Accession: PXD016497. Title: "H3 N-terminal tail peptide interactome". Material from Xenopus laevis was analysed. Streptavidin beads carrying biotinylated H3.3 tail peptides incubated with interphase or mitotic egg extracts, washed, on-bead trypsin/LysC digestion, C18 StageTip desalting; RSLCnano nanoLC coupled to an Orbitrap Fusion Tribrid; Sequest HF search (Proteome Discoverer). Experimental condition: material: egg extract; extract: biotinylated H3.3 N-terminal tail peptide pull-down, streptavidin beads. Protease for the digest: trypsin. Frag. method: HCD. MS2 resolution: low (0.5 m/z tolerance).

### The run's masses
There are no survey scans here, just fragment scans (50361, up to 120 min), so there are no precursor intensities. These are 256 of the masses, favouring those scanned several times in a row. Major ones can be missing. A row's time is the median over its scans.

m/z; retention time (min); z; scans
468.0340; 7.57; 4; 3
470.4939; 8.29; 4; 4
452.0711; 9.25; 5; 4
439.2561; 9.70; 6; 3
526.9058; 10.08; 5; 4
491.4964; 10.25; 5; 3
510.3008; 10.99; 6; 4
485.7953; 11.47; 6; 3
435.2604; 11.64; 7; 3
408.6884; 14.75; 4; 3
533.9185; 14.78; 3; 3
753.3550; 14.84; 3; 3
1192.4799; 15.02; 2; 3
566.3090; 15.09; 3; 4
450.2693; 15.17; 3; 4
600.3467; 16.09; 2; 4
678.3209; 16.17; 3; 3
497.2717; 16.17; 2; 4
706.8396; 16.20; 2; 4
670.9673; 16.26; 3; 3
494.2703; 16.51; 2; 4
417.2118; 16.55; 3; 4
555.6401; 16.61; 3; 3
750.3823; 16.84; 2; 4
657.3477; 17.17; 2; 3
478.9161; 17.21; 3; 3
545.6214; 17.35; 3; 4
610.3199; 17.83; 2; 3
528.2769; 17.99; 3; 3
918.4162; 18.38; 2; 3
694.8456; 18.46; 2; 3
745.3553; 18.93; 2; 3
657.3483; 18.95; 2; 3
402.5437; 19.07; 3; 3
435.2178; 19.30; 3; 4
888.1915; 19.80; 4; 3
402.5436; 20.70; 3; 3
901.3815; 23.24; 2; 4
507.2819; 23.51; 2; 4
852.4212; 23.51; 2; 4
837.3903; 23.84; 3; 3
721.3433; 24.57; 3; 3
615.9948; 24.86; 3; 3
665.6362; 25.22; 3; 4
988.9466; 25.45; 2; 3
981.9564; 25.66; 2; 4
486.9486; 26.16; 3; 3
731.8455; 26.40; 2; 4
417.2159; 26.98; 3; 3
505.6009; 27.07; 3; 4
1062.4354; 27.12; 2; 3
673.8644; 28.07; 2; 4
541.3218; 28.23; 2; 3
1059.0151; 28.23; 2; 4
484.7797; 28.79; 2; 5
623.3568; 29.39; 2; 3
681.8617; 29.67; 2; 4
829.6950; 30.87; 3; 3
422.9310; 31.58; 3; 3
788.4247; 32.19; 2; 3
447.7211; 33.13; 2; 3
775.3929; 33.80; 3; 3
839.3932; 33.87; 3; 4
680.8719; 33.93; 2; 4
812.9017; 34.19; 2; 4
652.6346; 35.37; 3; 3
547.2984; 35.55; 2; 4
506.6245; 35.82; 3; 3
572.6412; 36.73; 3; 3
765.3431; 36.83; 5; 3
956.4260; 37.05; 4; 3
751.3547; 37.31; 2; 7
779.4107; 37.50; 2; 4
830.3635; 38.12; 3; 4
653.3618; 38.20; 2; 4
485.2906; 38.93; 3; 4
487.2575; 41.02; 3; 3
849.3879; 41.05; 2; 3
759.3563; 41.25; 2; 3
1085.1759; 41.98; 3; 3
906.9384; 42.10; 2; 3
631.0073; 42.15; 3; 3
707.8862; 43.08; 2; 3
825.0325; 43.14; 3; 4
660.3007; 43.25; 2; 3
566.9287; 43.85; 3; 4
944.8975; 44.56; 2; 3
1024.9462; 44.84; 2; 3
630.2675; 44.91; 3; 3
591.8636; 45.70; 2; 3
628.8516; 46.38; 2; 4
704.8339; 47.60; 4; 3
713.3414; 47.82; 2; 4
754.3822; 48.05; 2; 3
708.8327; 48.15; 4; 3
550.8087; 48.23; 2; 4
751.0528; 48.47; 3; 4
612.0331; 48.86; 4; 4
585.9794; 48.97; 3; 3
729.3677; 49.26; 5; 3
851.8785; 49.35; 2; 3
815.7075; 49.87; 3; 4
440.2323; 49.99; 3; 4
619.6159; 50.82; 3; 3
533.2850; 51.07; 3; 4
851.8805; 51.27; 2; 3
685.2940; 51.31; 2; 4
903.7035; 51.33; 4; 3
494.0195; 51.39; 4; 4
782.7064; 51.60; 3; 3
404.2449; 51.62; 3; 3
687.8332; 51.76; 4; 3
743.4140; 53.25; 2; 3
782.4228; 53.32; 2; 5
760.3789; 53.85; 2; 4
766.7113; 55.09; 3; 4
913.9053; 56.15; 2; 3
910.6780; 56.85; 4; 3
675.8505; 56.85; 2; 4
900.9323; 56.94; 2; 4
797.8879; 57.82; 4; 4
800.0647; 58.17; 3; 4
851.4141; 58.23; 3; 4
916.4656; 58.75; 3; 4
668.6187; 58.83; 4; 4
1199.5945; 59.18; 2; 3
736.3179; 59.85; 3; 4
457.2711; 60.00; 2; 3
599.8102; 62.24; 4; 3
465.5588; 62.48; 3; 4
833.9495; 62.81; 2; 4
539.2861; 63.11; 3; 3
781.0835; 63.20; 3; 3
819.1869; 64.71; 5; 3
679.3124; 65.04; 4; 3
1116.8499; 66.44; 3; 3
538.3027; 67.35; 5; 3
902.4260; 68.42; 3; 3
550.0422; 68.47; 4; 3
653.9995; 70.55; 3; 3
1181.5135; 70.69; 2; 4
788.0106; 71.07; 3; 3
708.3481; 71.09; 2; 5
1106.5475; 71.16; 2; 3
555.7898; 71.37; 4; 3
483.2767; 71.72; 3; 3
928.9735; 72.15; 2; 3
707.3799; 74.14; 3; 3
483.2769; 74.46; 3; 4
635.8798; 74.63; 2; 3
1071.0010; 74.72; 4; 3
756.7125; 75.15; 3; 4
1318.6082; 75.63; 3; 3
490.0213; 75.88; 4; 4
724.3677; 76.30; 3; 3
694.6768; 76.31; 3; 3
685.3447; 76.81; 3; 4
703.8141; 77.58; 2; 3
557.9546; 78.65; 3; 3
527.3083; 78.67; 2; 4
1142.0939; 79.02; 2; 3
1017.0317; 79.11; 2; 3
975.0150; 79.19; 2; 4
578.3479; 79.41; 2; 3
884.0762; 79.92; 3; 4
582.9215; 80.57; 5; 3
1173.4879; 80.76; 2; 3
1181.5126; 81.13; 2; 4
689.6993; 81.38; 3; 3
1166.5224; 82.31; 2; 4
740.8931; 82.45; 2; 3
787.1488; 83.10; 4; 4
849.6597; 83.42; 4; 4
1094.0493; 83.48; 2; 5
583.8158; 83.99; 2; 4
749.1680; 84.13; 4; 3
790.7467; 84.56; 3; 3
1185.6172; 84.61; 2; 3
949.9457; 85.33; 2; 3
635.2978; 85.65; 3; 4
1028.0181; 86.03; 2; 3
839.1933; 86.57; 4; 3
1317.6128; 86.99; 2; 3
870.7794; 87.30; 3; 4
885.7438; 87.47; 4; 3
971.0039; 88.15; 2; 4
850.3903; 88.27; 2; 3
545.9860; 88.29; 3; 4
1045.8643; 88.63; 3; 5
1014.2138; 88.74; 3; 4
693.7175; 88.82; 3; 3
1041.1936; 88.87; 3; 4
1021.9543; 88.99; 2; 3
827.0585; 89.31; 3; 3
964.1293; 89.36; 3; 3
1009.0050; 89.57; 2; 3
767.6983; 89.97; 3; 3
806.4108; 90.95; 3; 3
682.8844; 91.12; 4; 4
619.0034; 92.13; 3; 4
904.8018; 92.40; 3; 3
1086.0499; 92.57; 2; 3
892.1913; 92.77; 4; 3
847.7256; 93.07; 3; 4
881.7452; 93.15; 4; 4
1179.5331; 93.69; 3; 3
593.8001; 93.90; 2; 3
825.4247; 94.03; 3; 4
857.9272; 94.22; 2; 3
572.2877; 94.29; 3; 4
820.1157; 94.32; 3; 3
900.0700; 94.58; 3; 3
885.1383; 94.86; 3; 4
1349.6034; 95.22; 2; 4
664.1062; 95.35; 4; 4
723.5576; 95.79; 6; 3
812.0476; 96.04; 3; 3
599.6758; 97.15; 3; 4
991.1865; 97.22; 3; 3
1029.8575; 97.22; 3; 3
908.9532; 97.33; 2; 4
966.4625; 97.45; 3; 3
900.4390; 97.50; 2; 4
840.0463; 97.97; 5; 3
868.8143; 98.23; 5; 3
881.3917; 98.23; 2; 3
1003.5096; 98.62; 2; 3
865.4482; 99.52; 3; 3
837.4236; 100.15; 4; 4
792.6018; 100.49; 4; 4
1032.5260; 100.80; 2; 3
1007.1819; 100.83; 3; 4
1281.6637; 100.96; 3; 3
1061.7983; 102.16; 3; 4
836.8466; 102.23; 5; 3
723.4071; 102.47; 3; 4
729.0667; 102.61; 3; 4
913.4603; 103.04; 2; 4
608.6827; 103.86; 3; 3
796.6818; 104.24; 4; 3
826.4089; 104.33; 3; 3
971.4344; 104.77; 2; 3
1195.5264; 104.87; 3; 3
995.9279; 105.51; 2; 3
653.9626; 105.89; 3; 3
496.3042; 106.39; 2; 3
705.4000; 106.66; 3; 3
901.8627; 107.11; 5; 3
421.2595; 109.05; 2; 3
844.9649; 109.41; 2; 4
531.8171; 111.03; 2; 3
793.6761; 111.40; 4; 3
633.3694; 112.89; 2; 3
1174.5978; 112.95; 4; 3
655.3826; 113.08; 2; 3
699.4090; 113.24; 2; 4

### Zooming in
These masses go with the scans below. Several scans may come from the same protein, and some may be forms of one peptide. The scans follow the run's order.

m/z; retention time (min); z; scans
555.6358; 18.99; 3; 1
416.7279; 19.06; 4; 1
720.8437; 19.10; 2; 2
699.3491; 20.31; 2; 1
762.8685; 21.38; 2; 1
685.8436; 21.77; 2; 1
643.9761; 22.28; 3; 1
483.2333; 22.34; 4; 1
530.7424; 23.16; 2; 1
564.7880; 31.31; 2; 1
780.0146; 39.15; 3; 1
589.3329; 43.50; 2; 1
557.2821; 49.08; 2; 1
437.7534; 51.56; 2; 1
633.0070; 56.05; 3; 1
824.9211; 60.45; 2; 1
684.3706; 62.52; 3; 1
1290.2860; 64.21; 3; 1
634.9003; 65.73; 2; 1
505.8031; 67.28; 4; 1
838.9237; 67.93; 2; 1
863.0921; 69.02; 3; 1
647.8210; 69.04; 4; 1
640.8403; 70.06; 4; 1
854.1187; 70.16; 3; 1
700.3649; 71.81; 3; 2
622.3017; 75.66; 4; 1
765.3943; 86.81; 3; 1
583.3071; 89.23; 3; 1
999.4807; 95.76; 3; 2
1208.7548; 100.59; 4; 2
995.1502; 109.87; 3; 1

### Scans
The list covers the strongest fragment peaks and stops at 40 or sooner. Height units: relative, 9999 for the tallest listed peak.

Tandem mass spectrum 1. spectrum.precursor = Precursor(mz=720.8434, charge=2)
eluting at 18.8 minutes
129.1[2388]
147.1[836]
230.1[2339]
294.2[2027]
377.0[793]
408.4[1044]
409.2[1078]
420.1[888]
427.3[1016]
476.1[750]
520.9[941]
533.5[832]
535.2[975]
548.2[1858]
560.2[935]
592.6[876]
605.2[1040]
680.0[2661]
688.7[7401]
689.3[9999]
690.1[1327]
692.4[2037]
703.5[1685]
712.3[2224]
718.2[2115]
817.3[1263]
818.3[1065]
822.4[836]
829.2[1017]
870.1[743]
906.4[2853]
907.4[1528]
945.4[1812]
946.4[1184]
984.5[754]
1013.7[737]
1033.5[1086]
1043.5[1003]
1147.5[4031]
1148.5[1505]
Call: RFEDAVVQSDM[+15.9949]K 0.99
Protein: Heat shock 70 kDa protein (hspa8.L, Q7ZTK6)
Assigned peaks:
y1+ +K	147.1
y2+ +M[+15.9949]	294.2
y3+ +D	409.2
y7+	822.4
b4+	548.2
b6+ +AV	718.2
b7+ +V	817.3
b8+ +Q	945.4
b10+ +SD	1147.5
a1+ or y1-H2O+	129.1
b8+ isotope	946.4
b10+ isotope	1148.5

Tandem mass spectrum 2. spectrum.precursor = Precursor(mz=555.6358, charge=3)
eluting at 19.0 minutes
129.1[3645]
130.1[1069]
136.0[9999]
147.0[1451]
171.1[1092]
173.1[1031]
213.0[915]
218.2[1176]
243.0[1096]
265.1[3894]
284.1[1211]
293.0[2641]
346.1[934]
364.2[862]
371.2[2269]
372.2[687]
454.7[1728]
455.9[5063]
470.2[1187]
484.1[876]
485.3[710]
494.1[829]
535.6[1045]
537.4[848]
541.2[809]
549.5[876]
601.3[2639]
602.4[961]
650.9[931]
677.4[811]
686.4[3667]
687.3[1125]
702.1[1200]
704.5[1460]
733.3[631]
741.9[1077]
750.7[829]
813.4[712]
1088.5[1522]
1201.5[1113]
Call: YEAVLEENKELKAK as its M+1 isotope 0.99
Protein: c-Myc-binding protein (mycbp.L, A0A974HXW9)
Assigned peaks:
y1+ +K	147.0
y2+ +A	218.2
y3+ +K	346.1
y9+	1088.5
y10+ +L	1201.5
y10++	601.3
y12++ +AV	686.4
b2+ +YE	293.0
b3+ +A	364.2
y1-H2O+	129.1
y7-NH3+	813.4
y13-H2O++	741.9
a2+	265.1
y11++ or b11-H2O++	650.9
y12-H2O++ or a6+	677.4
precursor-H2O+++	549.5
immonium Y	136.0

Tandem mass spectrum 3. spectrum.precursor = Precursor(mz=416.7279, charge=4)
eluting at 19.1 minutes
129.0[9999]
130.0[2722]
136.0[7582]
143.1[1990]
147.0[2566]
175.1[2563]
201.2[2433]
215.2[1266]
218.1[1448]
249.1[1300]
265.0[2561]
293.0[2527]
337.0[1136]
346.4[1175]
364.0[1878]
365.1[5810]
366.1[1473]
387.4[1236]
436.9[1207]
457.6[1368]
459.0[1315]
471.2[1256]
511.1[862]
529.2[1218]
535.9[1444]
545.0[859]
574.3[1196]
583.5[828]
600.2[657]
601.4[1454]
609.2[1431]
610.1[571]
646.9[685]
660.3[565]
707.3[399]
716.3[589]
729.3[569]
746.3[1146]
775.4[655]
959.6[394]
Call: YEAVLEENKELKAK 0.99
Protein: c-Myc-binding protein (mycbp.L, A0A974HXW9)
Assigned peaks:
y1+ +K	147.0
y2+ +A	218.1
y6+	716.3
y8+ +EN	959.6
y9++ +E	545.0
y10++ +L	601.4
b2+ +YE	293.0
b3+ +A	364.0
b11++	660.3
y1-H2O+	129.0
y8-H2O++	471.2
y9-H2O++	535.9
a2+	265.0
immonium Y	136.0

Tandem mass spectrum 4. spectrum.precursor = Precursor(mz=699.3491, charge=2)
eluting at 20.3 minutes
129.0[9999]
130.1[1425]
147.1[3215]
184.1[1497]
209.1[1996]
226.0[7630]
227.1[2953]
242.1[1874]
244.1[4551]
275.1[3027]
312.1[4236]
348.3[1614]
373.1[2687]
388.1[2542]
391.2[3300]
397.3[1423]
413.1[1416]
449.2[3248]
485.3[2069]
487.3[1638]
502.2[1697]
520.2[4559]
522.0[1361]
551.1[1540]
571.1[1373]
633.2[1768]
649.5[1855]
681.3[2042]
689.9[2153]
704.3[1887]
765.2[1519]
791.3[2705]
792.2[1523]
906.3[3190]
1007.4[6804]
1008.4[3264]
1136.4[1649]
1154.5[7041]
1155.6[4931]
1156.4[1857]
Call: DKFTDSAIATNSK 0.99
Protein: Ataxin-2-like protein isoform X1 (atxn2l.L, A0A8J1LST8)
Assigned peaks:
y1+ +K	147.1
y4+ +TNS	449.2
y5+ +A	520.2
y6+ +I	633.2
y7+ +A	704.3
y8+ +S	791.3
y9+ +D	906.3
y10+ +T	1007.4
y11+ +F	1154.5
b2+ +DK	244.1
b3+ +F	391.2
b7+	765.2
y1-H2O+	129.0
y5-H2O+	502.2
b2-H2O+	226.0
b3-H2O+	373.1
y8+ isotope	792.2
y10+ isotope	1008.4
y11+ isotope	1155.6

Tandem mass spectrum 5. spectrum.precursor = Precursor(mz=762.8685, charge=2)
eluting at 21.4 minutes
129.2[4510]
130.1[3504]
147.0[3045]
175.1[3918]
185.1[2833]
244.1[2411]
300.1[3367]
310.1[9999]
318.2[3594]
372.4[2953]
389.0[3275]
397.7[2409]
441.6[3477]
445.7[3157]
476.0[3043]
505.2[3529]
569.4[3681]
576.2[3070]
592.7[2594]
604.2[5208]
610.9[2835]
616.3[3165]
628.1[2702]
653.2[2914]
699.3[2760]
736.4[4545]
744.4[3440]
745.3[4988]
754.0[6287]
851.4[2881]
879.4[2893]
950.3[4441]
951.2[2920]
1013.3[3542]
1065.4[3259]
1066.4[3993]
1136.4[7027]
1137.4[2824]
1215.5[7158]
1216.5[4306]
Call: TTDAADALQRGDYK 0.99
Protein: Galactokinase (galk1.L, A0A1L8EUH6)
Assigned peaks:
y1+ +K	147.0
y2+ +Y	310.1
y7+	879.4
y8+ +A	950.3
y8++	476.0
y9+ +D	1065.4
y10+ +A	1136.4
y11++ +A	604.2
b3+ +TTD	318.2
b4+ +A	389.0
b12+	1215.5
b2-H2O+	185.1
b3-H2O+	300.1
b7-H2O+	628.1
a2+	175.1
y12-H2O++ or y12-NH3++	653.2
precursor-H2O++	754.0
y8+ isotope	951.2
y10+ isotope	1137.4
b12+ isotope	1216.5

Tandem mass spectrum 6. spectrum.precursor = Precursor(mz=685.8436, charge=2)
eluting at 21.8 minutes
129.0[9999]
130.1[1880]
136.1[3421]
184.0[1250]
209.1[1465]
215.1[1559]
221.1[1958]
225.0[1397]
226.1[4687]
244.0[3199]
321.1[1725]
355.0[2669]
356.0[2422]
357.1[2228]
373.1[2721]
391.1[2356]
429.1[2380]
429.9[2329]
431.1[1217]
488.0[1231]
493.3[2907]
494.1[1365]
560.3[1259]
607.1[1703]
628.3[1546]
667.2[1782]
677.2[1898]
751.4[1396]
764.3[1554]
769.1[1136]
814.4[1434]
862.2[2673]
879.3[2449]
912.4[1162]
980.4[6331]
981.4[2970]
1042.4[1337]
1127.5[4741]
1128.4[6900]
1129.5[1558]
Call: DKFTDSAIATSSK 0.99
Protein: a variant or close relative of Ataxin-2-like protein isoform X1 (atxn2l.L, A0A8J1LST8)
Assigned peaks:
y3+ +SSK	321.1
y5+ +AT	493.3
y8+ +SAI	764.3
y9+ +D	879.3
y10+ +T	980.4
y11+ +F	1127.5
y12++ +K	628.3
b2+ +DK	244.0
b3+ +F	391.1
b5+ +TD	607.1
y1-H2O+	129.0
b2-H2O+	226.1
b3-H2O+	373.1
y10+ isotope	981.4

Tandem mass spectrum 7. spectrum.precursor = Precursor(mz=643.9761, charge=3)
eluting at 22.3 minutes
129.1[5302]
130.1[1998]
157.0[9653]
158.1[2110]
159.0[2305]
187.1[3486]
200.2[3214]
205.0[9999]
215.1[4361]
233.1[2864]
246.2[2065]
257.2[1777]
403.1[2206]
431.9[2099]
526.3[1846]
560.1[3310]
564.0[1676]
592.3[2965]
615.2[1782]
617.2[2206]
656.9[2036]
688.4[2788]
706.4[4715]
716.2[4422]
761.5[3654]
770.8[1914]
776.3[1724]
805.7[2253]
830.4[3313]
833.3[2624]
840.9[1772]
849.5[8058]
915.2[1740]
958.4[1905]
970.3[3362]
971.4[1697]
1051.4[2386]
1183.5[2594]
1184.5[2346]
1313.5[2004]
Call: TMSAQVEGGVHGLHSYEK 0.99
Protein: Inosine-5'-monophosphate dehydrogenase (impdh2.S, A0A8J1MZF9)
Assigned peaks:
y4+	526.3
y6+ +LH	776.3
y7+ +G	833.3
y8+ +H	970.3
y10++ +GV	564.0
y11+ +G	1183.5
y11++	592.3
y12++ +E	656.9
y13++ +V	706.4
y14++ +Q	770.8
y15++ +A	805.7
y16++ +S	849.5
y17++ +M	915.2
b2+ +TM	233.1
y1-H2O+	129.1
y14-H2O++	761.5
b2-H2O+	215.1
a2+	205.0
y16-NH3++ or y16-H2O++	840.9
y8+ isotope	971.4
y11+ isotope	1184.5

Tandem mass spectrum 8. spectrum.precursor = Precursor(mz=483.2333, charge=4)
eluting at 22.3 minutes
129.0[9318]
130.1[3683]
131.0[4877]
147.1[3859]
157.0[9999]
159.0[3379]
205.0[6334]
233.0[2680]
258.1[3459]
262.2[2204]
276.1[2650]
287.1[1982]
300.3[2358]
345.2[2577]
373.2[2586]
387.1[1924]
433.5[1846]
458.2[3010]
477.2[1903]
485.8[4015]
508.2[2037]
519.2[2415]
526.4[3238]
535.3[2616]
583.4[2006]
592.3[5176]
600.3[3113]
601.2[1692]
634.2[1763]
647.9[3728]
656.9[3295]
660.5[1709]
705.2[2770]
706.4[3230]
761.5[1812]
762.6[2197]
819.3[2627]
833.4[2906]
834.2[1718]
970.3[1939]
Same neutral mass as scan 7, at another charge and at about the same time. Recurring here: scan 7's b2+, y7+, y8+, y11++, y12++ and y13++.
Call: TMSAQVEGGVHGLHSYEK 0.99
Protein: Inosine-5'-monophosphate dehydrogenase (impdh2.S, A0A8J1MZF9)
Assigned peaks:
y1+ +K	147.1
y2+ +E	276.1
y7+	833.4
y8+ +H	970.3
y8++	485.8
y9++ +V	535.3
y11++ +GG	592.3
y12++ +E	656.9
y13++ +V	706.4
b2+ +TM	233.0
b5+ +SAQ	519.2
b13++	634.2
y1-H2O+	129.0
y2-H2O+	258.1
y4-H2O+	508.2
y11-H2O++	583.4
y14-H2O++	761.5
b4-H2O+	373.2
a2+	205.0
b16-NH3++ or b16-H2O++	819.3
y7+ isotope	834.2

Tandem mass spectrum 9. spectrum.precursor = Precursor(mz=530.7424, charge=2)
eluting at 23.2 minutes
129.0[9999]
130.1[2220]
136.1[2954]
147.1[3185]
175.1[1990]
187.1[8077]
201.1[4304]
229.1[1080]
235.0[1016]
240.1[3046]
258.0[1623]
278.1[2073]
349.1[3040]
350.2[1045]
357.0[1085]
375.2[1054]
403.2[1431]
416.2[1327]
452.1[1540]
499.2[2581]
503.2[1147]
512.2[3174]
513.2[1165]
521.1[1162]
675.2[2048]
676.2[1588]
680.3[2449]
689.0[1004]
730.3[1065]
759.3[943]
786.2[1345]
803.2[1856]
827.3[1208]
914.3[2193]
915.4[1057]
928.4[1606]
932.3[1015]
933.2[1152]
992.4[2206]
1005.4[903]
Call: GAEQYYAMK 0.99
Protein: cAMP-dependent protein kinase (Q90WN2)
Assigned peaks:
y1+ +K	147.1
y2+ +M	278.1
y3+ +A	349.1
y4+ +Y	512.2
y5+ +Y	675.2
y6+ +Q	803.2
y7+ +E	932.3
b2+ +GA	129.0
b3+ +E	258.0
b8+	914.3
b3-H2O+	240.1
immonium Y	136.1
y3+ isotope	350.2
y4+ isotope	513.2

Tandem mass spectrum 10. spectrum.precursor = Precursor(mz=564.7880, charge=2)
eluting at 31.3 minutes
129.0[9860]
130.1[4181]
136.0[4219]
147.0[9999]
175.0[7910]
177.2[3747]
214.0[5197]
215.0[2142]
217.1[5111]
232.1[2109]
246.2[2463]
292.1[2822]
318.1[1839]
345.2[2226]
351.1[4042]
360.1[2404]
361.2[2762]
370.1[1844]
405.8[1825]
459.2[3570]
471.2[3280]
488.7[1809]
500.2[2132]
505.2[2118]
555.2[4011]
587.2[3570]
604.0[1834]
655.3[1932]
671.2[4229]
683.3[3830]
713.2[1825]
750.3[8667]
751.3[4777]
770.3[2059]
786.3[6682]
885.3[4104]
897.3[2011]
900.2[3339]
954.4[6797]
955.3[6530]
Call: SSGFYQNVVK 0.99
Protein: Tryptophan--tRNA ligase, cytoplasmic (wars1.S, Q7ZWT7)
Assigned peaks:
y2+ +VK	246.2
y3+ +V	345.2
y4+ +N	459.2
y5+ +Q	587.2
y6+ +Y	750.3
y7+ +F	897.3
y8+ +G	954.4
b2+ +SS	175.0
b3+ +G	232.1
y1-H2O+	129.0
b3-H2O+	214.0
b4-H2O+	361.2
y1+ or a2+	147.0
immonium Y	136.0
y6+ isotope	751.3

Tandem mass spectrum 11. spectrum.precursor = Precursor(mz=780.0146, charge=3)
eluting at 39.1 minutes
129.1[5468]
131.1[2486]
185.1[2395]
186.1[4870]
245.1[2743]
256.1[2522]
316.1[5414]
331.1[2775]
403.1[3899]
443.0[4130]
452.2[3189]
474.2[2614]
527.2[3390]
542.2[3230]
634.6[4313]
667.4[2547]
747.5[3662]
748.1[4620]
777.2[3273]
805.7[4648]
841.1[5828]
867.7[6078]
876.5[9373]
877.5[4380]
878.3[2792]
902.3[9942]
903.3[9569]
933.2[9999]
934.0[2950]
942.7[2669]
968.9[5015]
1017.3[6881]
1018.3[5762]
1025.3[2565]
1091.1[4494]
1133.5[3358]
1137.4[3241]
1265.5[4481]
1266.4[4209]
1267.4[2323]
Call: ASDEALAADTKEEETGTEWER 0.99
Protein: Clathrin light chain (cltb.S, A0A8J1MQ88)
Assigned peaks:
y6+	777.2
y10+	1265.5
y12++ +TK	748.1
y13++ +D	805.7
y14++ +A	841.1
y15++ +A	876.5
y16++ +L	933.2
y17++ +A	968.9
b4+	403.1
b5+ +A	474.2
b3-H2O+	256.1
a2+	131.1
y10+ isotope	1266.4

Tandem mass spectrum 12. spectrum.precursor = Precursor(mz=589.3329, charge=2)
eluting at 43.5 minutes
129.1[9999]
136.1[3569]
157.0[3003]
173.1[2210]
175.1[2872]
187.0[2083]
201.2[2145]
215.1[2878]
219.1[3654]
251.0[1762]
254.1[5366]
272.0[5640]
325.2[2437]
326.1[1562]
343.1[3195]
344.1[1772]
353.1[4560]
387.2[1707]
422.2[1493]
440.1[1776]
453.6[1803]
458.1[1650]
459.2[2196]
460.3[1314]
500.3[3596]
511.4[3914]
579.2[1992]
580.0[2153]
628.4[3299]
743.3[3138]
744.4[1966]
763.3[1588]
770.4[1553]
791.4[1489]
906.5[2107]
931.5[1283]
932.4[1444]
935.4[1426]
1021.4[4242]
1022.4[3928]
Call: GVDYDKLIVR 0.99
Protein: Tryptophan--tRNA ligase, cytoplasmic (wars1.S, Q7ZWT7)
Assigned peaks:
y1+ +R	175.1
y3+ +IV	387.2
y4+ +L	500.3
y5+ +K	628.4
y6+ +D	743.3
y7+ +Y	906.5
y7++	453.6
y8+ +D	1021.4
y8++	511.4
b2+ +GV	157.0
b3+ +D	272.0
b7+	791.4
b3-H2O+	254.1
a2+	129.1
a7+	763.3
immonium Y	136.1
y6+ isotope	744.4

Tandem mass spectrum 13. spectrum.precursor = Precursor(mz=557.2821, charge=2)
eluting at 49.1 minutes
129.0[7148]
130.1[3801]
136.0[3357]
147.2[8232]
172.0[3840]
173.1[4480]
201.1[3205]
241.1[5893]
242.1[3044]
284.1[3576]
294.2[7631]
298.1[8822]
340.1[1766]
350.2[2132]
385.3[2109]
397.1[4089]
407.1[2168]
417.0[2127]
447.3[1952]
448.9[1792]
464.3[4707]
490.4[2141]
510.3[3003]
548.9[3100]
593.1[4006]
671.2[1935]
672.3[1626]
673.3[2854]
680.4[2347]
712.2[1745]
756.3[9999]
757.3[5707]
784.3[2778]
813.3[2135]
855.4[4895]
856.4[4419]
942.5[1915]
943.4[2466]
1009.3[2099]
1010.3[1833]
Call: NGSVYEGIFK 0.99
Protein: Ataxin-2-like protein isoform X1 (atxn2l.L, A0A8J1LST8)
Assigned peaks:
y1+ +K	147.2
y2+ +F	294.2
y3+ +I	407.1
y4+ +G	464.3
y5+ +E	593.1
y6+ +Y	756.3
y7+ +V	855.4
y8+ +S	942.5
b2+ +NG	172.0
y1-H2O+	129.0
y4-NH3+	447.3
b3-H2O+	241.1
b4-H2O+	340.1
immonium Y	136.0
y6+ isotope	757.3

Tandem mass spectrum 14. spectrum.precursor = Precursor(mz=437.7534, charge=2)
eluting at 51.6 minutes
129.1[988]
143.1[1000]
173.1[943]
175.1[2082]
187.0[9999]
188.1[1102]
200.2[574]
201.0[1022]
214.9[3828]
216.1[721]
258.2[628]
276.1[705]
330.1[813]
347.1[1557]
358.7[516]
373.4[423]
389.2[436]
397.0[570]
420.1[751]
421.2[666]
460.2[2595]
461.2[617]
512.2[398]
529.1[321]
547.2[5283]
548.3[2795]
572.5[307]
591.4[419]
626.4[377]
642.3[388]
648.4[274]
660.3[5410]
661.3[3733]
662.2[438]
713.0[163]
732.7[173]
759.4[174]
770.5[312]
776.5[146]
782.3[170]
Call: DVLSLATR 0.99
Protein: Acetyltransferase component of pyruvate dehydrogenase complex (dlat.L, A0AUS4)
Assigned peaks:
y1+ +R	175.1
y2+ +T	276.1
y3+ +A	347.1
y4+ +L	460.2
y5+ +S	547.2
y6+ +L	660.3
b2+ +DV	214.9
y3-NH3+	330.1
y6-H2O+	642.3
a2+	187.0
y4+ isotope	461.2

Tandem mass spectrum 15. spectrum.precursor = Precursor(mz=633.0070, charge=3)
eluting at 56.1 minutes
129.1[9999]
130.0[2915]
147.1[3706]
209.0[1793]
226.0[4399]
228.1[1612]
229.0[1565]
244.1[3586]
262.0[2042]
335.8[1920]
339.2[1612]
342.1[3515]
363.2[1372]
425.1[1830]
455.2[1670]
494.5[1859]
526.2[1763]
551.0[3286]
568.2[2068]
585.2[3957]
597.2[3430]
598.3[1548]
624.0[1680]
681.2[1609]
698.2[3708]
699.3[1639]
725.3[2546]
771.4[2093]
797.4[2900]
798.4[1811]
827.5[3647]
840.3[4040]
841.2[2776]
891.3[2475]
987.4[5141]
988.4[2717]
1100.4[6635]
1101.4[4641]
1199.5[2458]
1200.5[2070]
Call: DKLNNLVLFDKATYDK 0.99
Protein: 40S ribosomal protein S25 (rps25.L, A0A8J0T8P6)
Assigned peaks:
y1+ +K	147.1
y2+ +D	262.0
y3+ +Y	425.1
y4+ +T	526.2
y5+ +A	597.2
y6+ +K	725.3
y6++	363.2
y7+ +D	840.3
y8+ +F	987.4
y8++	494.5
y9+ +L	1100.4
y9++	551.0
y10+ +V	1199.5
y14++	827.5
y15++ +K	891.3
b2+ +DK	244.1
b5+ +LNN	585.2
b6+ +L	698.2
b7+ +V	797.4
y1-H2O+	129.1
b2-H2O+	226.0
b5-NH3+	568.2
b6-NH3+	681.2
y5+ isotope	598.3
b6+ isotope	699.3
b7+ isotope	798.4
y7+ isotope	841.2
y8+ isotope	988.4
y9+ isotope	1101.4
y10+ isotope	1200.5

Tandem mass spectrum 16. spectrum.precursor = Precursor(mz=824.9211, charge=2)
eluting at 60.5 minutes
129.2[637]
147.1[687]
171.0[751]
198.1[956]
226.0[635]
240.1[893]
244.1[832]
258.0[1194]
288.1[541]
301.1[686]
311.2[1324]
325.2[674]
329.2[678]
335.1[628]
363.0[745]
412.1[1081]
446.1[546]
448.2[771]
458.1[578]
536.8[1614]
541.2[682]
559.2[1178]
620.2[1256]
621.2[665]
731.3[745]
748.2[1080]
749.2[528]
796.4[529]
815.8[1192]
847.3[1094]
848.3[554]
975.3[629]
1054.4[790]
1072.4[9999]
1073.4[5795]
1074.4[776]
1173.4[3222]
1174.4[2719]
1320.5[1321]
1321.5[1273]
Call: LGSAFTPQVQGTWEK 0.99
Protein: Hemoglobin subunit beta-2-like (LOC108703093, A0A1L8EQ32) (or a close relative)
Assigned peaks:
y1+ +K	147.1
y5+	620.2
y6+ +Q	748.2
y7+ +V	847.3
y8+ +Q	975.3
y9+ +P	1072.4
y9++	536.8
y10+ +T	1173.4
y11+ +F	1320.5
b2+ +LG	171.0
b3+ +S	258.0
b4+ +A	329.2
y9-H2O+	1054.4
b3-H2O+	240.1
b4-H2O+	311.2
b5-H2O+	458.1
b6-H2O+	559.2
a4+	301.1
a5+	448.2
precursor-H2O++	815.8
y5+ isotope	621.2
y6+ isotope	749.2
y7+ isotope	848.3
y9+ isotope	1073.4
y10+ isotope	1174.4
y11+ isotope	1321.5

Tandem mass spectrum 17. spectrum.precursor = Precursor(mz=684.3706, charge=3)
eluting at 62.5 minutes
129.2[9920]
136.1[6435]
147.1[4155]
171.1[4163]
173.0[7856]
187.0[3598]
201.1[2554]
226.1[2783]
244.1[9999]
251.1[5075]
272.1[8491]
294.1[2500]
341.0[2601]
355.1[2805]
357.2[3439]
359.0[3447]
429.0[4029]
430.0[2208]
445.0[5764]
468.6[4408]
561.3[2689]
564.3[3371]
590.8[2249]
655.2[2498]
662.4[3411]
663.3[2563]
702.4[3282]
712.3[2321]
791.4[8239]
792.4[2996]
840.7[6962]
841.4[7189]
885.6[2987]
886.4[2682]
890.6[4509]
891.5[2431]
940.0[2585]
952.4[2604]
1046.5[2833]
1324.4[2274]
Call: TAVVVGCITDDVRIHDIPK 0.90
Protein: Large ribosomal subunit protein uL15/eL18 domain-containing protein (XELAEV_18035926mg, A0A974CHT5)
Assigned peaks:
y1+ +K	147.1
y2+ +P	244.1
y3+ +I	357.2
y11++	655.2
y14++ +GCI	791.4
y15++ +V	841.4
y15+++	561.3
y16++ +V	890.6
y17++ +V	940.0
b2+ +TA	173.0
b3+ +V	272.1
y1-H2O+	129.2
y2-H2O+	226.1
a11+	1046.5

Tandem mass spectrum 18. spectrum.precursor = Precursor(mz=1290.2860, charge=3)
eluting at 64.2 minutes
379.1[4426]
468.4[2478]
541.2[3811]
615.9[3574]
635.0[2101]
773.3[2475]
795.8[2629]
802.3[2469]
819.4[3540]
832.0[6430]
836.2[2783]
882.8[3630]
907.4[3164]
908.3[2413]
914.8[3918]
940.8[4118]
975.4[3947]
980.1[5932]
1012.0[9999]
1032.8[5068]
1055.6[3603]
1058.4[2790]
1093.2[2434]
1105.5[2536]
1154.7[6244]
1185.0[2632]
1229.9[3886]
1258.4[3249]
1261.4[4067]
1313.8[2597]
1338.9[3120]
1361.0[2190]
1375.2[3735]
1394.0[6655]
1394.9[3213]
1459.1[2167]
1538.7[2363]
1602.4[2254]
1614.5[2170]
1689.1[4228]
Call: NYTLDSAAAASPSVAAATPSPPPQSAVQAPGSTYPNHM[+15.9949]K 0.90
Protein: Acetyltransferase component of pyruvate dehydrogenase complex (dlat.L, A0AUS4)
Assigned peaks:
y15++	802.3
y20++	1055.6
y22++ +TP	1154.7
y25++ +AAA	1261.4
y35++	1689.1
b3+ +NYT	379.1
b8+	836.2
b9+ +A	907.4
b34++	1614.5
b20-H2O++ or y17++	914.8
y19++ or y31+++	1012.0

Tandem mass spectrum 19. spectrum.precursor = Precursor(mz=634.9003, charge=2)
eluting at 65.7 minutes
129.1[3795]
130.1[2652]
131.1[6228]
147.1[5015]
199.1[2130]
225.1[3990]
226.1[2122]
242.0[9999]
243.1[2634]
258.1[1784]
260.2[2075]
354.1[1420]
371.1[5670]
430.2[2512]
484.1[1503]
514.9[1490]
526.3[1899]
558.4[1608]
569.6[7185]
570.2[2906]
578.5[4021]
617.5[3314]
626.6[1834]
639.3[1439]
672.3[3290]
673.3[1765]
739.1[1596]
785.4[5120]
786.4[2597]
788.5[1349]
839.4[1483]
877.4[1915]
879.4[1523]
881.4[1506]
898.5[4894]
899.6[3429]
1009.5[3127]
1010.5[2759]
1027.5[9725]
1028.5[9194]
Call: LQELLNKGLIK 0.99
Protein: 40S ribosomal protein S25 (rps25.L, A0A8J0T8P6)
Assigned peaks:
y1+ +K	147.1
y2+ +I	260.2
y4+ +GL	430.2
y5+ +K	558.4
y6+ +N	672.3
y7+ +L	785.4
y8+ +L	898.5
y9+ +E	1027.5
y10++ +Q	578.5
b2+ +LQ	242.0
b3+ +E	371.1
b4+ +L	484.1
b7+ +LNK	839.4
b9+ +GL	1009.5
y1-H2O+	129.1
b2-NH3+	225.1
b3-NH3+	354.1
b8-NH3+	879.4
y6+ isotope	673.3
y7+ isotope	786.4
y8+ isotope	899.6

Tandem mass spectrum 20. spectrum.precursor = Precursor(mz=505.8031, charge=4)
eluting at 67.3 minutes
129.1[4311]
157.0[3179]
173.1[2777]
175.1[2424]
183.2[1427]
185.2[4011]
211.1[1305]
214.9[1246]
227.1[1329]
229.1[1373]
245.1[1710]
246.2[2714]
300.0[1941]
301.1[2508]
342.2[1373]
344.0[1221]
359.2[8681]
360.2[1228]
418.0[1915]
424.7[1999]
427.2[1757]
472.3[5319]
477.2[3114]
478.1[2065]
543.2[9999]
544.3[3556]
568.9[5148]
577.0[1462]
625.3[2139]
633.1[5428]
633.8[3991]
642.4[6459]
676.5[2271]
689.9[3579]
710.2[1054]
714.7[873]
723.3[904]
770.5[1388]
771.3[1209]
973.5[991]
Call: KGKLPIVNGNDELVAIIAR 0.99
Protein: a variant or close relative of Inosine-5'-monophosphate dehydrogenase (impdh2.S, A0A8J1MZF9)
Assigned peaks:
y1+ +R	175.1
y2+ +A	246.2
y3+ +I	359.2
y4+ +I	472.3
y5+ +A	543.2
y6+ +V	642.4
b4+	427.2
b11++	568.9
b12++ +E	633.1
b13++ +L	689.9
y1-H2O+	157.0
y2-NH3+	229.1
y3-NH3+	342.2
y11-H2O++	577.0
y3+ isotope	360.2
y5+ isotope	544.3

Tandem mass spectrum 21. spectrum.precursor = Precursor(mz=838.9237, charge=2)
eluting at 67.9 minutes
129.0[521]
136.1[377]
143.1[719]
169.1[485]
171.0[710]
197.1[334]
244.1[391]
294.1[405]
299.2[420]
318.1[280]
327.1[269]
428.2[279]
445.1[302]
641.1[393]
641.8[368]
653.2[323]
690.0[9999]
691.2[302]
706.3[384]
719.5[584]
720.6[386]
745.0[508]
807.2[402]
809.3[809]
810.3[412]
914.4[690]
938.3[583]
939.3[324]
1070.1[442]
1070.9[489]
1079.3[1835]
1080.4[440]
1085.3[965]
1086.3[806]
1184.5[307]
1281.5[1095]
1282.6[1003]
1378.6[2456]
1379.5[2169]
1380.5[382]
Call: GLQPPVFEGVYNNSR 0.99
Protein: Ataxin-2-like protein isoform X1 (atxn2l.L, A0A8J1LST8)
Assigned peaks:
y5+	653.2
y7+ +GV	809.3
y8+ +E	938.3
y9+ +F	1085.3
y10+ +V	1184.5
y11+ +P	1281.5
y11++	641.1
y12+ +P	1378.6
y12++	690.0
b2+ +GL	171.0
b3+ +Q	299.2
y2-H2O+	244.1
a2+	143.1
immonium Y	136.1
y8+ isotope	939.3
y9+ isotope	1086.3
y11+ isotope	1282.6
y12+ isotope	1379.5

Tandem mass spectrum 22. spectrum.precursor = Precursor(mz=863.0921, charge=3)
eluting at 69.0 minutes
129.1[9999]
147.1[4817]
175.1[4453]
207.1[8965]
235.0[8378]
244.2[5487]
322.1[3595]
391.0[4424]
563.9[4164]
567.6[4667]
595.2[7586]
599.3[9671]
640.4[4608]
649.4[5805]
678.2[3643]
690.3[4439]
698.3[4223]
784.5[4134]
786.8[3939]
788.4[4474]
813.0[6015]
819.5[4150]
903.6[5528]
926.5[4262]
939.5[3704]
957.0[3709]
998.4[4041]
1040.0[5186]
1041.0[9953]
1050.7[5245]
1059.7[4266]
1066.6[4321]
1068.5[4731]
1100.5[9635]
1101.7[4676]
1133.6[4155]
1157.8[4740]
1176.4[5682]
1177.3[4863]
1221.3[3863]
Call: SFSSVGTDHRDLLASSLAFGNYNK as its M+1 isotope 0.90
Protein: RNA helicase (XELAEV_18012344mg, A0A974DNL4)
Assigned peaks:
y1+ +K	147.1
y5+	595.2
y8+ +LAF	926.5
y10+ +SS	1100.5
y16++	903.6
y19++ +GTD	1040.0
y22++ +SSV	1176.4
b2+ +SF	235.0
b3+ +S	322.1
a2+	207.1
y10+ isotope	1101.7

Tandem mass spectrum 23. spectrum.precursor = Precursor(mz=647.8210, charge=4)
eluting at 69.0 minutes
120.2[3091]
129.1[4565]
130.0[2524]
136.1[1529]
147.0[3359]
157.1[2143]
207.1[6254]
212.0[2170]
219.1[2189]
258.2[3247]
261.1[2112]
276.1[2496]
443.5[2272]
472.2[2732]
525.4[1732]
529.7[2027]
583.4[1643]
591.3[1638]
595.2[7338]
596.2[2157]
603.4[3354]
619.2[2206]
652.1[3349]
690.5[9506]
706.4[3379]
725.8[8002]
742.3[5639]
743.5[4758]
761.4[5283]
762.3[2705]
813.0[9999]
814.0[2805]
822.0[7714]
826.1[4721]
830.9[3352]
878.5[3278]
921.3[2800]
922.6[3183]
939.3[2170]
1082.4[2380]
Call: SFSSVGTDHRDLLASSLAFGNYNK as its M+2 isotope 0.90
Protein: RNA helicase (XELAEV_18012344mg, A0A974DNL4)
Assigned peaks:
y1+ +K	147.0
y2+ +N	261.1
y5+ +GNY	595.2
y6+ +F	742.3
b12++	652.1
b15+++ +LAS	525.4
b16++ +S	830.9
y1-H2O+	129.1
b16-H2O++	822.0
b17-H2O++	878.5
a2+	207.1
y10-H2O+ or b21++	1082.4
immonium F	120.2
immonium Y	136.1
y5+ isotope	596.2

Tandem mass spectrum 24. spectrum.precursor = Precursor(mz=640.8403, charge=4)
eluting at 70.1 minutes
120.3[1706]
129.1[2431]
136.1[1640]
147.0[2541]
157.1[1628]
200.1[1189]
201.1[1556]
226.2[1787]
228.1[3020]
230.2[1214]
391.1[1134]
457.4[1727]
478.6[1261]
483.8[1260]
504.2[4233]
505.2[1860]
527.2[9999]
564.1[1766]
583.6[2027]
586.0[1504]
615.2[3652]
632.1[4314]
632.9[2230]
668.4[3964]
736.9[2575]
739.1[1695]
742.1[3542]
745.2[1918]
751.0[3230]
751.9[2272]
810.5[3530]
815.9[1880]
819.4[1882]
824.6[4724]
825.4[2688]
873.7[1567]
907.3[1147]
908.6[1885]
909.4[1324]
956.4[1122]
Call: INYPKPALMHSTFFPALQGAQTK 0.90
Protein: Tryptophan--tRNA ligase, cytoplasmic (wars1.S, Q7ZWT7)
Assigned peaks:
y1+ +K	147.0
y5+	504.2
y6+ +Q	632.1
y7+ +L	745.2
y9++ +PA	457.4
b2+ +IN	228.1
b3+ +Y	391.1
b10++	583.6
b13++ +STF	751.0
b14++ +F	824.6
b16++ +PA	908.6
y1-H2O+	129.1
y2-H2O+	230.2
y6-NH3+	615.2
b12-H2O++	668.4
b13-H2O++	742.1
a2+	200.1
immonium F	120.3
immonium Y	136.1
y5+ isotope	505.2
y6+ isotope	632.9

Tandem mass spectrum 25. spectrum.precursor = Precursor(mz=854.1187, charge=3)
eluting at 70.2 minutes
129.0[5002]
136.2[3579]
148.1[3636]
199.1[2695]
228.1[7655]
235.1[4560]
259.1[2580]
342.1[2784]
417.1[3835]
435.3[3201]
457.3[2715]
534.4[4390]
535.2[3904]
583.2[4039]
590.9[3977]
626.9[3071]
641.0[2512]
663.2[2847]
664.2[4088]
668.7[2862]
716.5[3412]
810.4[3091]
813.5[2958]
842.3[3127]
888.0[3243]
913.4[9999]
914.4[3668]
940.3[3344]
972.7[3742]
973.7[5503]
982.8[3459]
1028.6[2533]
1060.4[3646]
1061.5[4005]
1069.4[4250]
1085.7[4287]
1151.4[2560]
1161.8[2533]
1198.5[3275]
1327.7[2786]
The same neutral mass as scan 24, at another charge and at about the same time. Shared peaks include scan 24's b2+, b10++ and y9++.
Call: INYPKPALMHSTFFPALQGAQTK 0.90
Protein: Tryptophan--tRNA ligase, cytoplasmic (wars1.S, Q7ZWT7)
Assigned peaks:
y9+	913.4
y9++	457.3
y10+ +F	1060.4
y18++	972.7
y20++ +PK	1085.7
b2+ +IN	228.1
b10++	583.2
b11++ +S	626.9
y1-H2O+	129.0
b12-H2O++ or b12-NH3++	668.7
immonium Y	136.2
y9+ isotope	914.4

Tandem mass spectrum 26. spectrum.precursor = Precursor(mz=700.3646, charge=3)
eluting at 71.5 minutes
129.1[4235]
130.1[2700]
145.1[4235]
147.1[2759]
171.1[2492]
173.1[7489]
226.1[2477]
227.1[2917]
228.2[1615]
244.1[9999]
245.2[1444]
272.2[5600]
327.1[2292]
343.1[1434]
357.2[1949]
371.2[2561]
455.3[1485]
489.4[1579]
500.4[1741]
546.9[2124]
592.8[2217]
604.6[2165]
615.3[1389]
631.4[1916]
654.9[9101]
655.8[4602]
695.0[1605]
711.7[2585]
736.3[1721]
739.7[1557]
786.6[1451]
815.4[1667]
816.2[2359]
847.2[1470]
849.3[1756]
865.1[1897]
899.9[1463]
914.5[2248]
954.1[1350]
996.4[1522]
Compared with scan 17, this peptide measures about 47.98 Da heavier. Shared peaks include scan 17's b2+, b3+, y1+, y2+, y3+ and y11++. Shifted by that mass, divided by the ion's charge: scan 17's y14++ to 815.4, y15++ to 865.1, y16++ to 914.5.
Call: TAVVVGC[+47.9847]ITDDVRIHDIPK 0.85
Protein: Large ribosomal subunit protein uL15/eL18 domain-containing protein (XELAEV_18035926mg, A0A974CHT5)
Assigned peaks:
y1+ +K	147.1
y2+ +P	244.1
y3+ +I	357.2
y8++	489.4
y9++ +D	546.9
y11++ +TD	654.9
y12++ +I	711.7
y14++ +GC[+47.9847]	815.4
y15++ +V	865.1
y16++ +V	914.5
b2+ +TA	173.1
b3+ +V	272.2
b4+ +V	371.2
y1-H2O+	129.1
y2-H2O+	226.1
y2-NH3+	227.1
a2+	145.1

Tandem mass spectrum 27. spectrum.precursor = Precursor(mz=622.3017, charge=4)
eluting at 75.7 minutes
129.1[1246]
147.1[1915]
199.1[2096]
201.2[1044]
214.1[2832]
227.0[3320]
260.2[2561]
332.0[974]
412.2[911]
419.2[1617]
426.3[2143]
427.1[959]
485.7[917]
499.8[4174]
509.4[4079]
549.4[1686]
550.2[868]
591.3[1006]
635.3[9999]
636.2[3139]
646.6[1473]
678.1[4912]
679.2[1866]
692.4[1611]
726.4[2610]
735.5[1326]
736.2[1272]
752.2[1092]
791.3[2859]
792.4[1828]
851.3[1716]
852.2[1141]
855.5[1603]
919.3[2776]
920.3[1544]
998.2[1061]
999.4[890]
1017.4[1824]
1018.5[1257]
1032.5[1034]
Call: SQDHFHVFVGDLSPEISTDDIK 0.99
Protein: a variant or close relative of Cytotoxic granule associated RNA binding protein TIA1 (tia1.L, Q68EU5)
Assigned peaks:
y1+ +K	147.1
y2+ +I	260.2
y5+ +TDD	591.3
y6+ +S	678.1
y7+ +I	791.3
y9+ +PE	1017.4
y9++	509.4
b6+	752.2
b7+ +V	851.3
b7++	426.3
b8+ +F	998.2
b8++	499.8
b9++ +V	549.4
b11++ +GD	635.3
b13++ +LS	735.5
b13-H2O++	726.4
y6+ isotope	679.2
y7+ isotope	792.4
b7+ isotope	852.2
y9+ isotope	1018.5

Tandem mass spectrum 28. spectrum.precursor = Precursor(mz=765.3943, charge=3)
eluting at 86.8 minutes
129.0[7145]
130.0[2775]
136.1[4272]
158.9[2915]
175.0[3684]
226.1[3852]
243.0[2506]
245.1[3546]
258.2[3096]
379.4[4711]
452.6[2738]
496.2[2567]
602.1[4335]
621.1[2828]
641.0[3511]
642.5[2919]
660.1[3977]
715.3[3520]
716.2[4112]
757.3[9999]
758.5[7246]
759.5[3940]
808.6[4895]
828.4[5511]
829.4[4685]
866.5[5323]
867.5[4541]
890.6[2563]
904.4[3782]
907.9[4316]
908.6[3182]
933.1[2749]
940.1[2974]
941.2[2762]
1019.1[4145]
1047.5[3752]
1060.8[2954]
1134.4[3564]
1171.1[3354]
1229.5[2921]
Call: TGVFQLTDKGLTEFPEDLQR 0.99
Protein: Leucine-rich repeat-containing protein 57 (lrrc57, Q6INV3)
Assigned peaks:
y1+ +R	175.0
y5+	660.1
y6+ +P	757.3
y7+ +F	904.4
y7++	452.6
y9+ +TE	1134.4
y17++	1019.1
b2+ +TG	158.9
b3+ +V	258.2
b9++	496.2
b10+ +G	1047.5
b17++	940.1
b19++ +LQ	1060.8
y10-H2O+	1229.5

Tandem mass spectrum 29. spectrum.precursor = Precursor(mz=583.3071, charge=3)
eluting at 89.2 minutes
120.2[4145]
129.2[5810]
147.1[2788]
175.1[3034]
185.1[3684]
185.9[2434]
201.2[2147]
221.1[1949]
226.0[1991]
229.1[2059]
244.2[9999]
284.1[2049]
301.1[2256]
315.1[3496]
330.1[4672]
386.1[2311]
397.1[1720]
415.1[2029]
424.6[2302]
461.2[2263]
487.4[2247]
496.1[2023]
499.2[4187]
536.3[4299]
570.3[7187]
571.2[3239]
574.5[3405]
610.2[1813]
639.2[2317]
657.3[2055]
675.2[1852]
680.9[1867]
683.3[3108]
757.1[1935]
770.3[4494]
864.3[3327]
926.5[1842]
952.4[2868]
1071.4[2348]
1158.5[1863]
Call: SGGQIMTFDQLALAAPK 0.90
Protein: Large ribosomal subunit protein uL15/eL18 domain-containing protein (XELAEV_18035926mg, A0A974CHT5)
Assigned peaks:
y1+ +K	147.1
y2+ +P	244.2
y3+ +A	315.1
y4+ +A	386.1
y5+ +L	499.2
y6+ +A	570.3
y7+ +L	683.3
y9+ +DQ	926.5
b4+	330.1
b7+ +IMT	675.2
y2-H2O+	226.0
b7-H2O+	657.3
immonium F	120.2
y6+ isotope	571.2

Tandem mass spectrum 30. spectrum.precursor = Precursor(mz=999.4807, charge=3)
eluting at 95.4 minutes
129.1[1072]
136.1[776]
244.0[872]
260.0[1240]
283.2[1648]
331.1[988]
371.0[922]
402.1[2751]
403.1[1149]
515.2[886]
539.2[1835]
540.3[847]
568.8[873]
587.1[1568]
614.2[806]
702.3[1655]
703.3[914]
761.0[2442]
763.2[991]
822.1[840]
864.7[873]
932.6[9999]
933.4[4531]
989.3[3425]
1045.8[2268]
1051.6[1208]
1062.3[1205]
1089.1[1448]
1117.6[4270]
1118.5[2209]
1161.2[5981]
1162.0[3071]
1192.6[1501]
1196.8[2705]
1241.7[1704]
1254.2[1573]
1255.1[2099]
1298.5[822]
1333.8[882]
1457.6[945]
Call: [+42.0106]-SDSGTDASGSLIPMDLYDRVTAQGDKVR 0.90
Protein: a variant or close relative of Tryptophan--tRNA ligase, cytoplasmic (wars1.S, Q7ZWT7)
Assigned peaks:
y3+ +KVR	402.1
y6+ +QGD	702.3
y13++	761.0
y16++ +PMD	932.6
y17++ +I	989.3
y18++ +L	1045.8
y19++ +S	1089.1
y20++ +G	1117.6
y21++ +S	1161.2
y22++ +A	1196.8
y23++ +D	1254.2
b8+	763.2
b20++	1062.3
b25++	1298.5
b4-H2O+	371.0
b6-H2O+	587.1
immonium Y	136.1
y6+ isotope	703.3

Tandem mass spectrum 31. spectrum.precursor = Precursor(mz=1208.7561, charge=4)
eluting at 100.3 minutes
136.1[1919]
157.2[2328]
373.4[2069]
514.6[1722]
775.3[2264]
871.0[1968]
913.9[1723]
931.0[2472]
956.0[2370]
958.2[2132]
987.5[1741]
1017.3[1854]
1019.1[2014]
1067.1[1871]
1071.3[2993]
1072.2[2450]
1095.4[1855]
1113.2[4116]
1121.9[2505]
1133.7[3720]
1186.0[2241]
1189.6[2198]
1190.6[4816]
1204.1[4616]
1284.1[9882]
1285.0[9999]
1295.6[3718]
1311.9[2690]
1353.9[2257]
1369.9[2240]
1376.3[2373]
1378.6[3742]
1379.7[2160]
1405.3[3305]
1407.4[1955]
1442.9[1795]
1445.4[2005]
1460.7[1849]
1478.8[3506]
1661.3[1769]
Call: not identified

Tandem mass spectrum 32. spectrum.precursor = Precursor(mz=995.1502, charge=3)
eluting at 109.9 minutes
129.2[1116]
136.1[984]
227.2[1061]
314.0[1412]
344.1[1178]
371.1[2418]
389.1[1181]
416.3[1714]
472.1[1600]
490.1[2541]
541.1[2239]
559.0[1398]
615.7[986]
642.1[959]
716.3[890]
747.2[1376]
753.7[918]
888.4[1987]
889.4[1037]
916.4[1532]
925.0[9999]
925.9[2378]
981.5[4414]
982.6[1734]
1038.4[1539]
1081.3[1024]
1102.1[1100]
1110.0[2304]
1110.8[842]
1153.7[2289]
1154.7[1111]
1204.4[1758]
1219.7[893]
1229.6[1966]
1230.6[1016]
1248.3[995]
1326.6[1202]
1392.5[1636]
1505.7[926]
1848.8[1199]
Call: [+42.0106]-SDSGTSTSGSLLPMDLYNQVTAQGDKIR 0.99
Protein: Tryptophan--tRNA ligase, cytoplasmic (wars1.S, Q7ZWT7)
Assigned peaks:
y3+ +KIR	416.3
y6+ +QGD	716.3
y8+ +TA	888.4
y11+ +NQV	1229.6
y11++	615.7
y12+ +Y	1392.5
y13+ +L	1505.7
y13++	753.7
y14+++ +D	541.1
y16+ +PM	1848.8
y16++	925.0
y17++ +L	981.5
y18++ +L	1038.4
y19++ +S	1081.3
y20++ +G	1110.0
y21++ +S	1153.7
y25++	1326.6
b4+	389.1
b5+ +T	490.1
b3-H2O+	314.0
b4-H2O+	371.1
b5-H2O+	472.1
b6-H2O+	559.0
b8-H2O+	747.2
y16-NH3++ or y16-H2O++	916.4
y22++ or a13+	1204.4
immonium Y	136.1
y8+ isotope	889.4
y11+ isotope	1230.6

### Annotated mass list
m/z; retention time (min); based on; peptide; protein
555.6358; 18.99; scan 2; YEAVLEENKELKAK as its M+1 isotope; mycbp.L
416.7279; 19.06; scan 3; YEAVLEENKELKAK; mycbp.L
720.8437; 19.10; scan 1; RFEDAVVQSDM[+15.9949]K; hspa8.L
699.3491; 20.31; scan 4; DKFTDSAIATNSK; atxn2l.L
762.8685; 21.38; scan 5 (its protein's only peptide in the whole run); TTDAADALQRGDYK; galk1.L (rests on one peptide)
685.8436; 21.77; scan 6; DKFTDSAIATSSK; a variant or close relative of atxn2l.L
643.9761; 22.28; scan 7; TMSAQVEGGVHGLHSYEK; impdh2.S
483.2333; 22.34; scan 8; TMSAQVEGGVHGLHSYEK; impdh2.S
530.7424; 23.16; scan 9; GAEQYYAMK; cAMP-dependent protein kinase (Q90WN2)
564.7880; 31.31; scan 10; SSGFYQNVVK; wars1.S
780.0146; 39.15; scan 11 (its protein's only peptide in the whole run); ASDEALAADTKEEETGTEWER; cltb.S (rests on one peptide)
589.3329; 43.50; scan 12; GVDYDKLIVR; wars1.S
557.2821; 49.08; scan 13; NGSVYEGIFK; atxn2l.L
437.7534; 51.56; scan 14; DVLSLATR; dlat.L
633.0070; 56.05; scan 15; DKLNNLVLFDKATYDK; rps25.L
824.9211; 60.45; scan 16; LGSAFTPQVQGTWEK; Hemoglobin subunit beta-2-like (A0A1L8EQ32) (or a close relative)
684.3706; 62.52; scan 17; TAVVVGCITDDVRIHDIPK; Large ribosomal subunit protein uL15/eL18 domain-containing protein (A0A974CHT5)
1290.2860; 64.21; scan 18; NYTLDSAAAASPSVAAATPSPPPQSAVQAPGSTYPNHM[+15.9949]K; dlat.L
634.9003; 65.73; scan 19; LQELLNKGLIK; rps25.L
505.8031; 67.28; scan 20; KGKLPIVNGNDELVAIIAR; a variant or close relative of impdh2.S
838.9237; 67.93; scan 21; GLQPPVFEGVYNNSR; atxn2l.L
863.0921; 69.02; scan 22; SFSSVGTDHRDLLASSLAFGNYNK as its M+1 isotope; RNA helicase (A0A974DNL4)
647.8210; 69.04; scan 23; SFSSVGTDHRDLLASSLAFGNYNK as its M+2 isotope; RNA helicase (A0A974DNL4)
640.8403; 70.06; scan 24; INYPKPALMHSTFFPALQGAQTK; wars1.S
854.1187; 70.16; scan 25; INYPKPALMHSTFFPALQGAQTK; wars1.S
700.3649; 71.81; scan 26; TAVVVGC[+47.9847]ITDDVRIHDIPK; Large ribosomal subunit protein uL15/eL18 domain-containing protein (A0A974CHT5)
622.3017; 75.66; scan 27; SQDHFHVFVGDLSPEISTDDIK; a variant or close relative of tia1.L
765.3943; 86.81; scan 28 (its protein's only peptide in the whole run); TGVFQLTDKGLTEFPEDLQR; lrrc57 (rests on one peptide)
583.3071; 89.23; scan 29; SGGQIMTFDQLALAAPK; Large ribosomal subunit protein uL15/eL18 domain-containing protein (A0A974CHT5)
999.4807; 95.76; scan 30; [+42.0106]-SDSGTDASGSLIPMDLYDRVTAQGDKVR; a variant or close relative of wars1.S
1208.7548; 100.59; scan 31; unknown; -
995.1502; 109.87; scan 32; [+42.0106]-SDSGTSTSGSLLPMDLYNQVTAQGDKIR; wars1.S

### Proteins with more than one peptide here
- Scans 4, 6, 13 and 21: 4 peptides of Ataxin-2-like protein isoform X1 (atxn2l.L, A0A8J1LST8) or of its close relatives.
- Scans 7, 8 and 20: 2 peptides of Inosine-5'-monophosphate dehydrogenase (impdh2.S, A0A8J1MZF9) or of its close relatives.
- Scans 10, 12, 24, 25, 30 and 32: 5 peptides of Tryptophan--tRNA ligase, cytoplasmic (wars1.S, Q7ZWT7) or of its close relatives.
- Scans 14 and 18: 2 peptides of Acetyltransferase component of pyruvate dehydrogenase complex (dlat.L, A0AUS4). These scans cover residues 159-197 and 521-528 of its 628 residues.
- Scans 15 and 19: 2 peptides of 40S ribosomal protein S25 (rps25.L, A0A8J0T8P6). These scans cover residues 79-94 and 125-135 of its 162 residues.
- Scans 17, 26 and 29: 2 peptides of Large ribosomal subunit protein uL15/eL18 domain-containing protein (XELAEV_18035926mg, A0A974CHT5). These scans cover residues 124-142 and 161-177 of its 233 residues.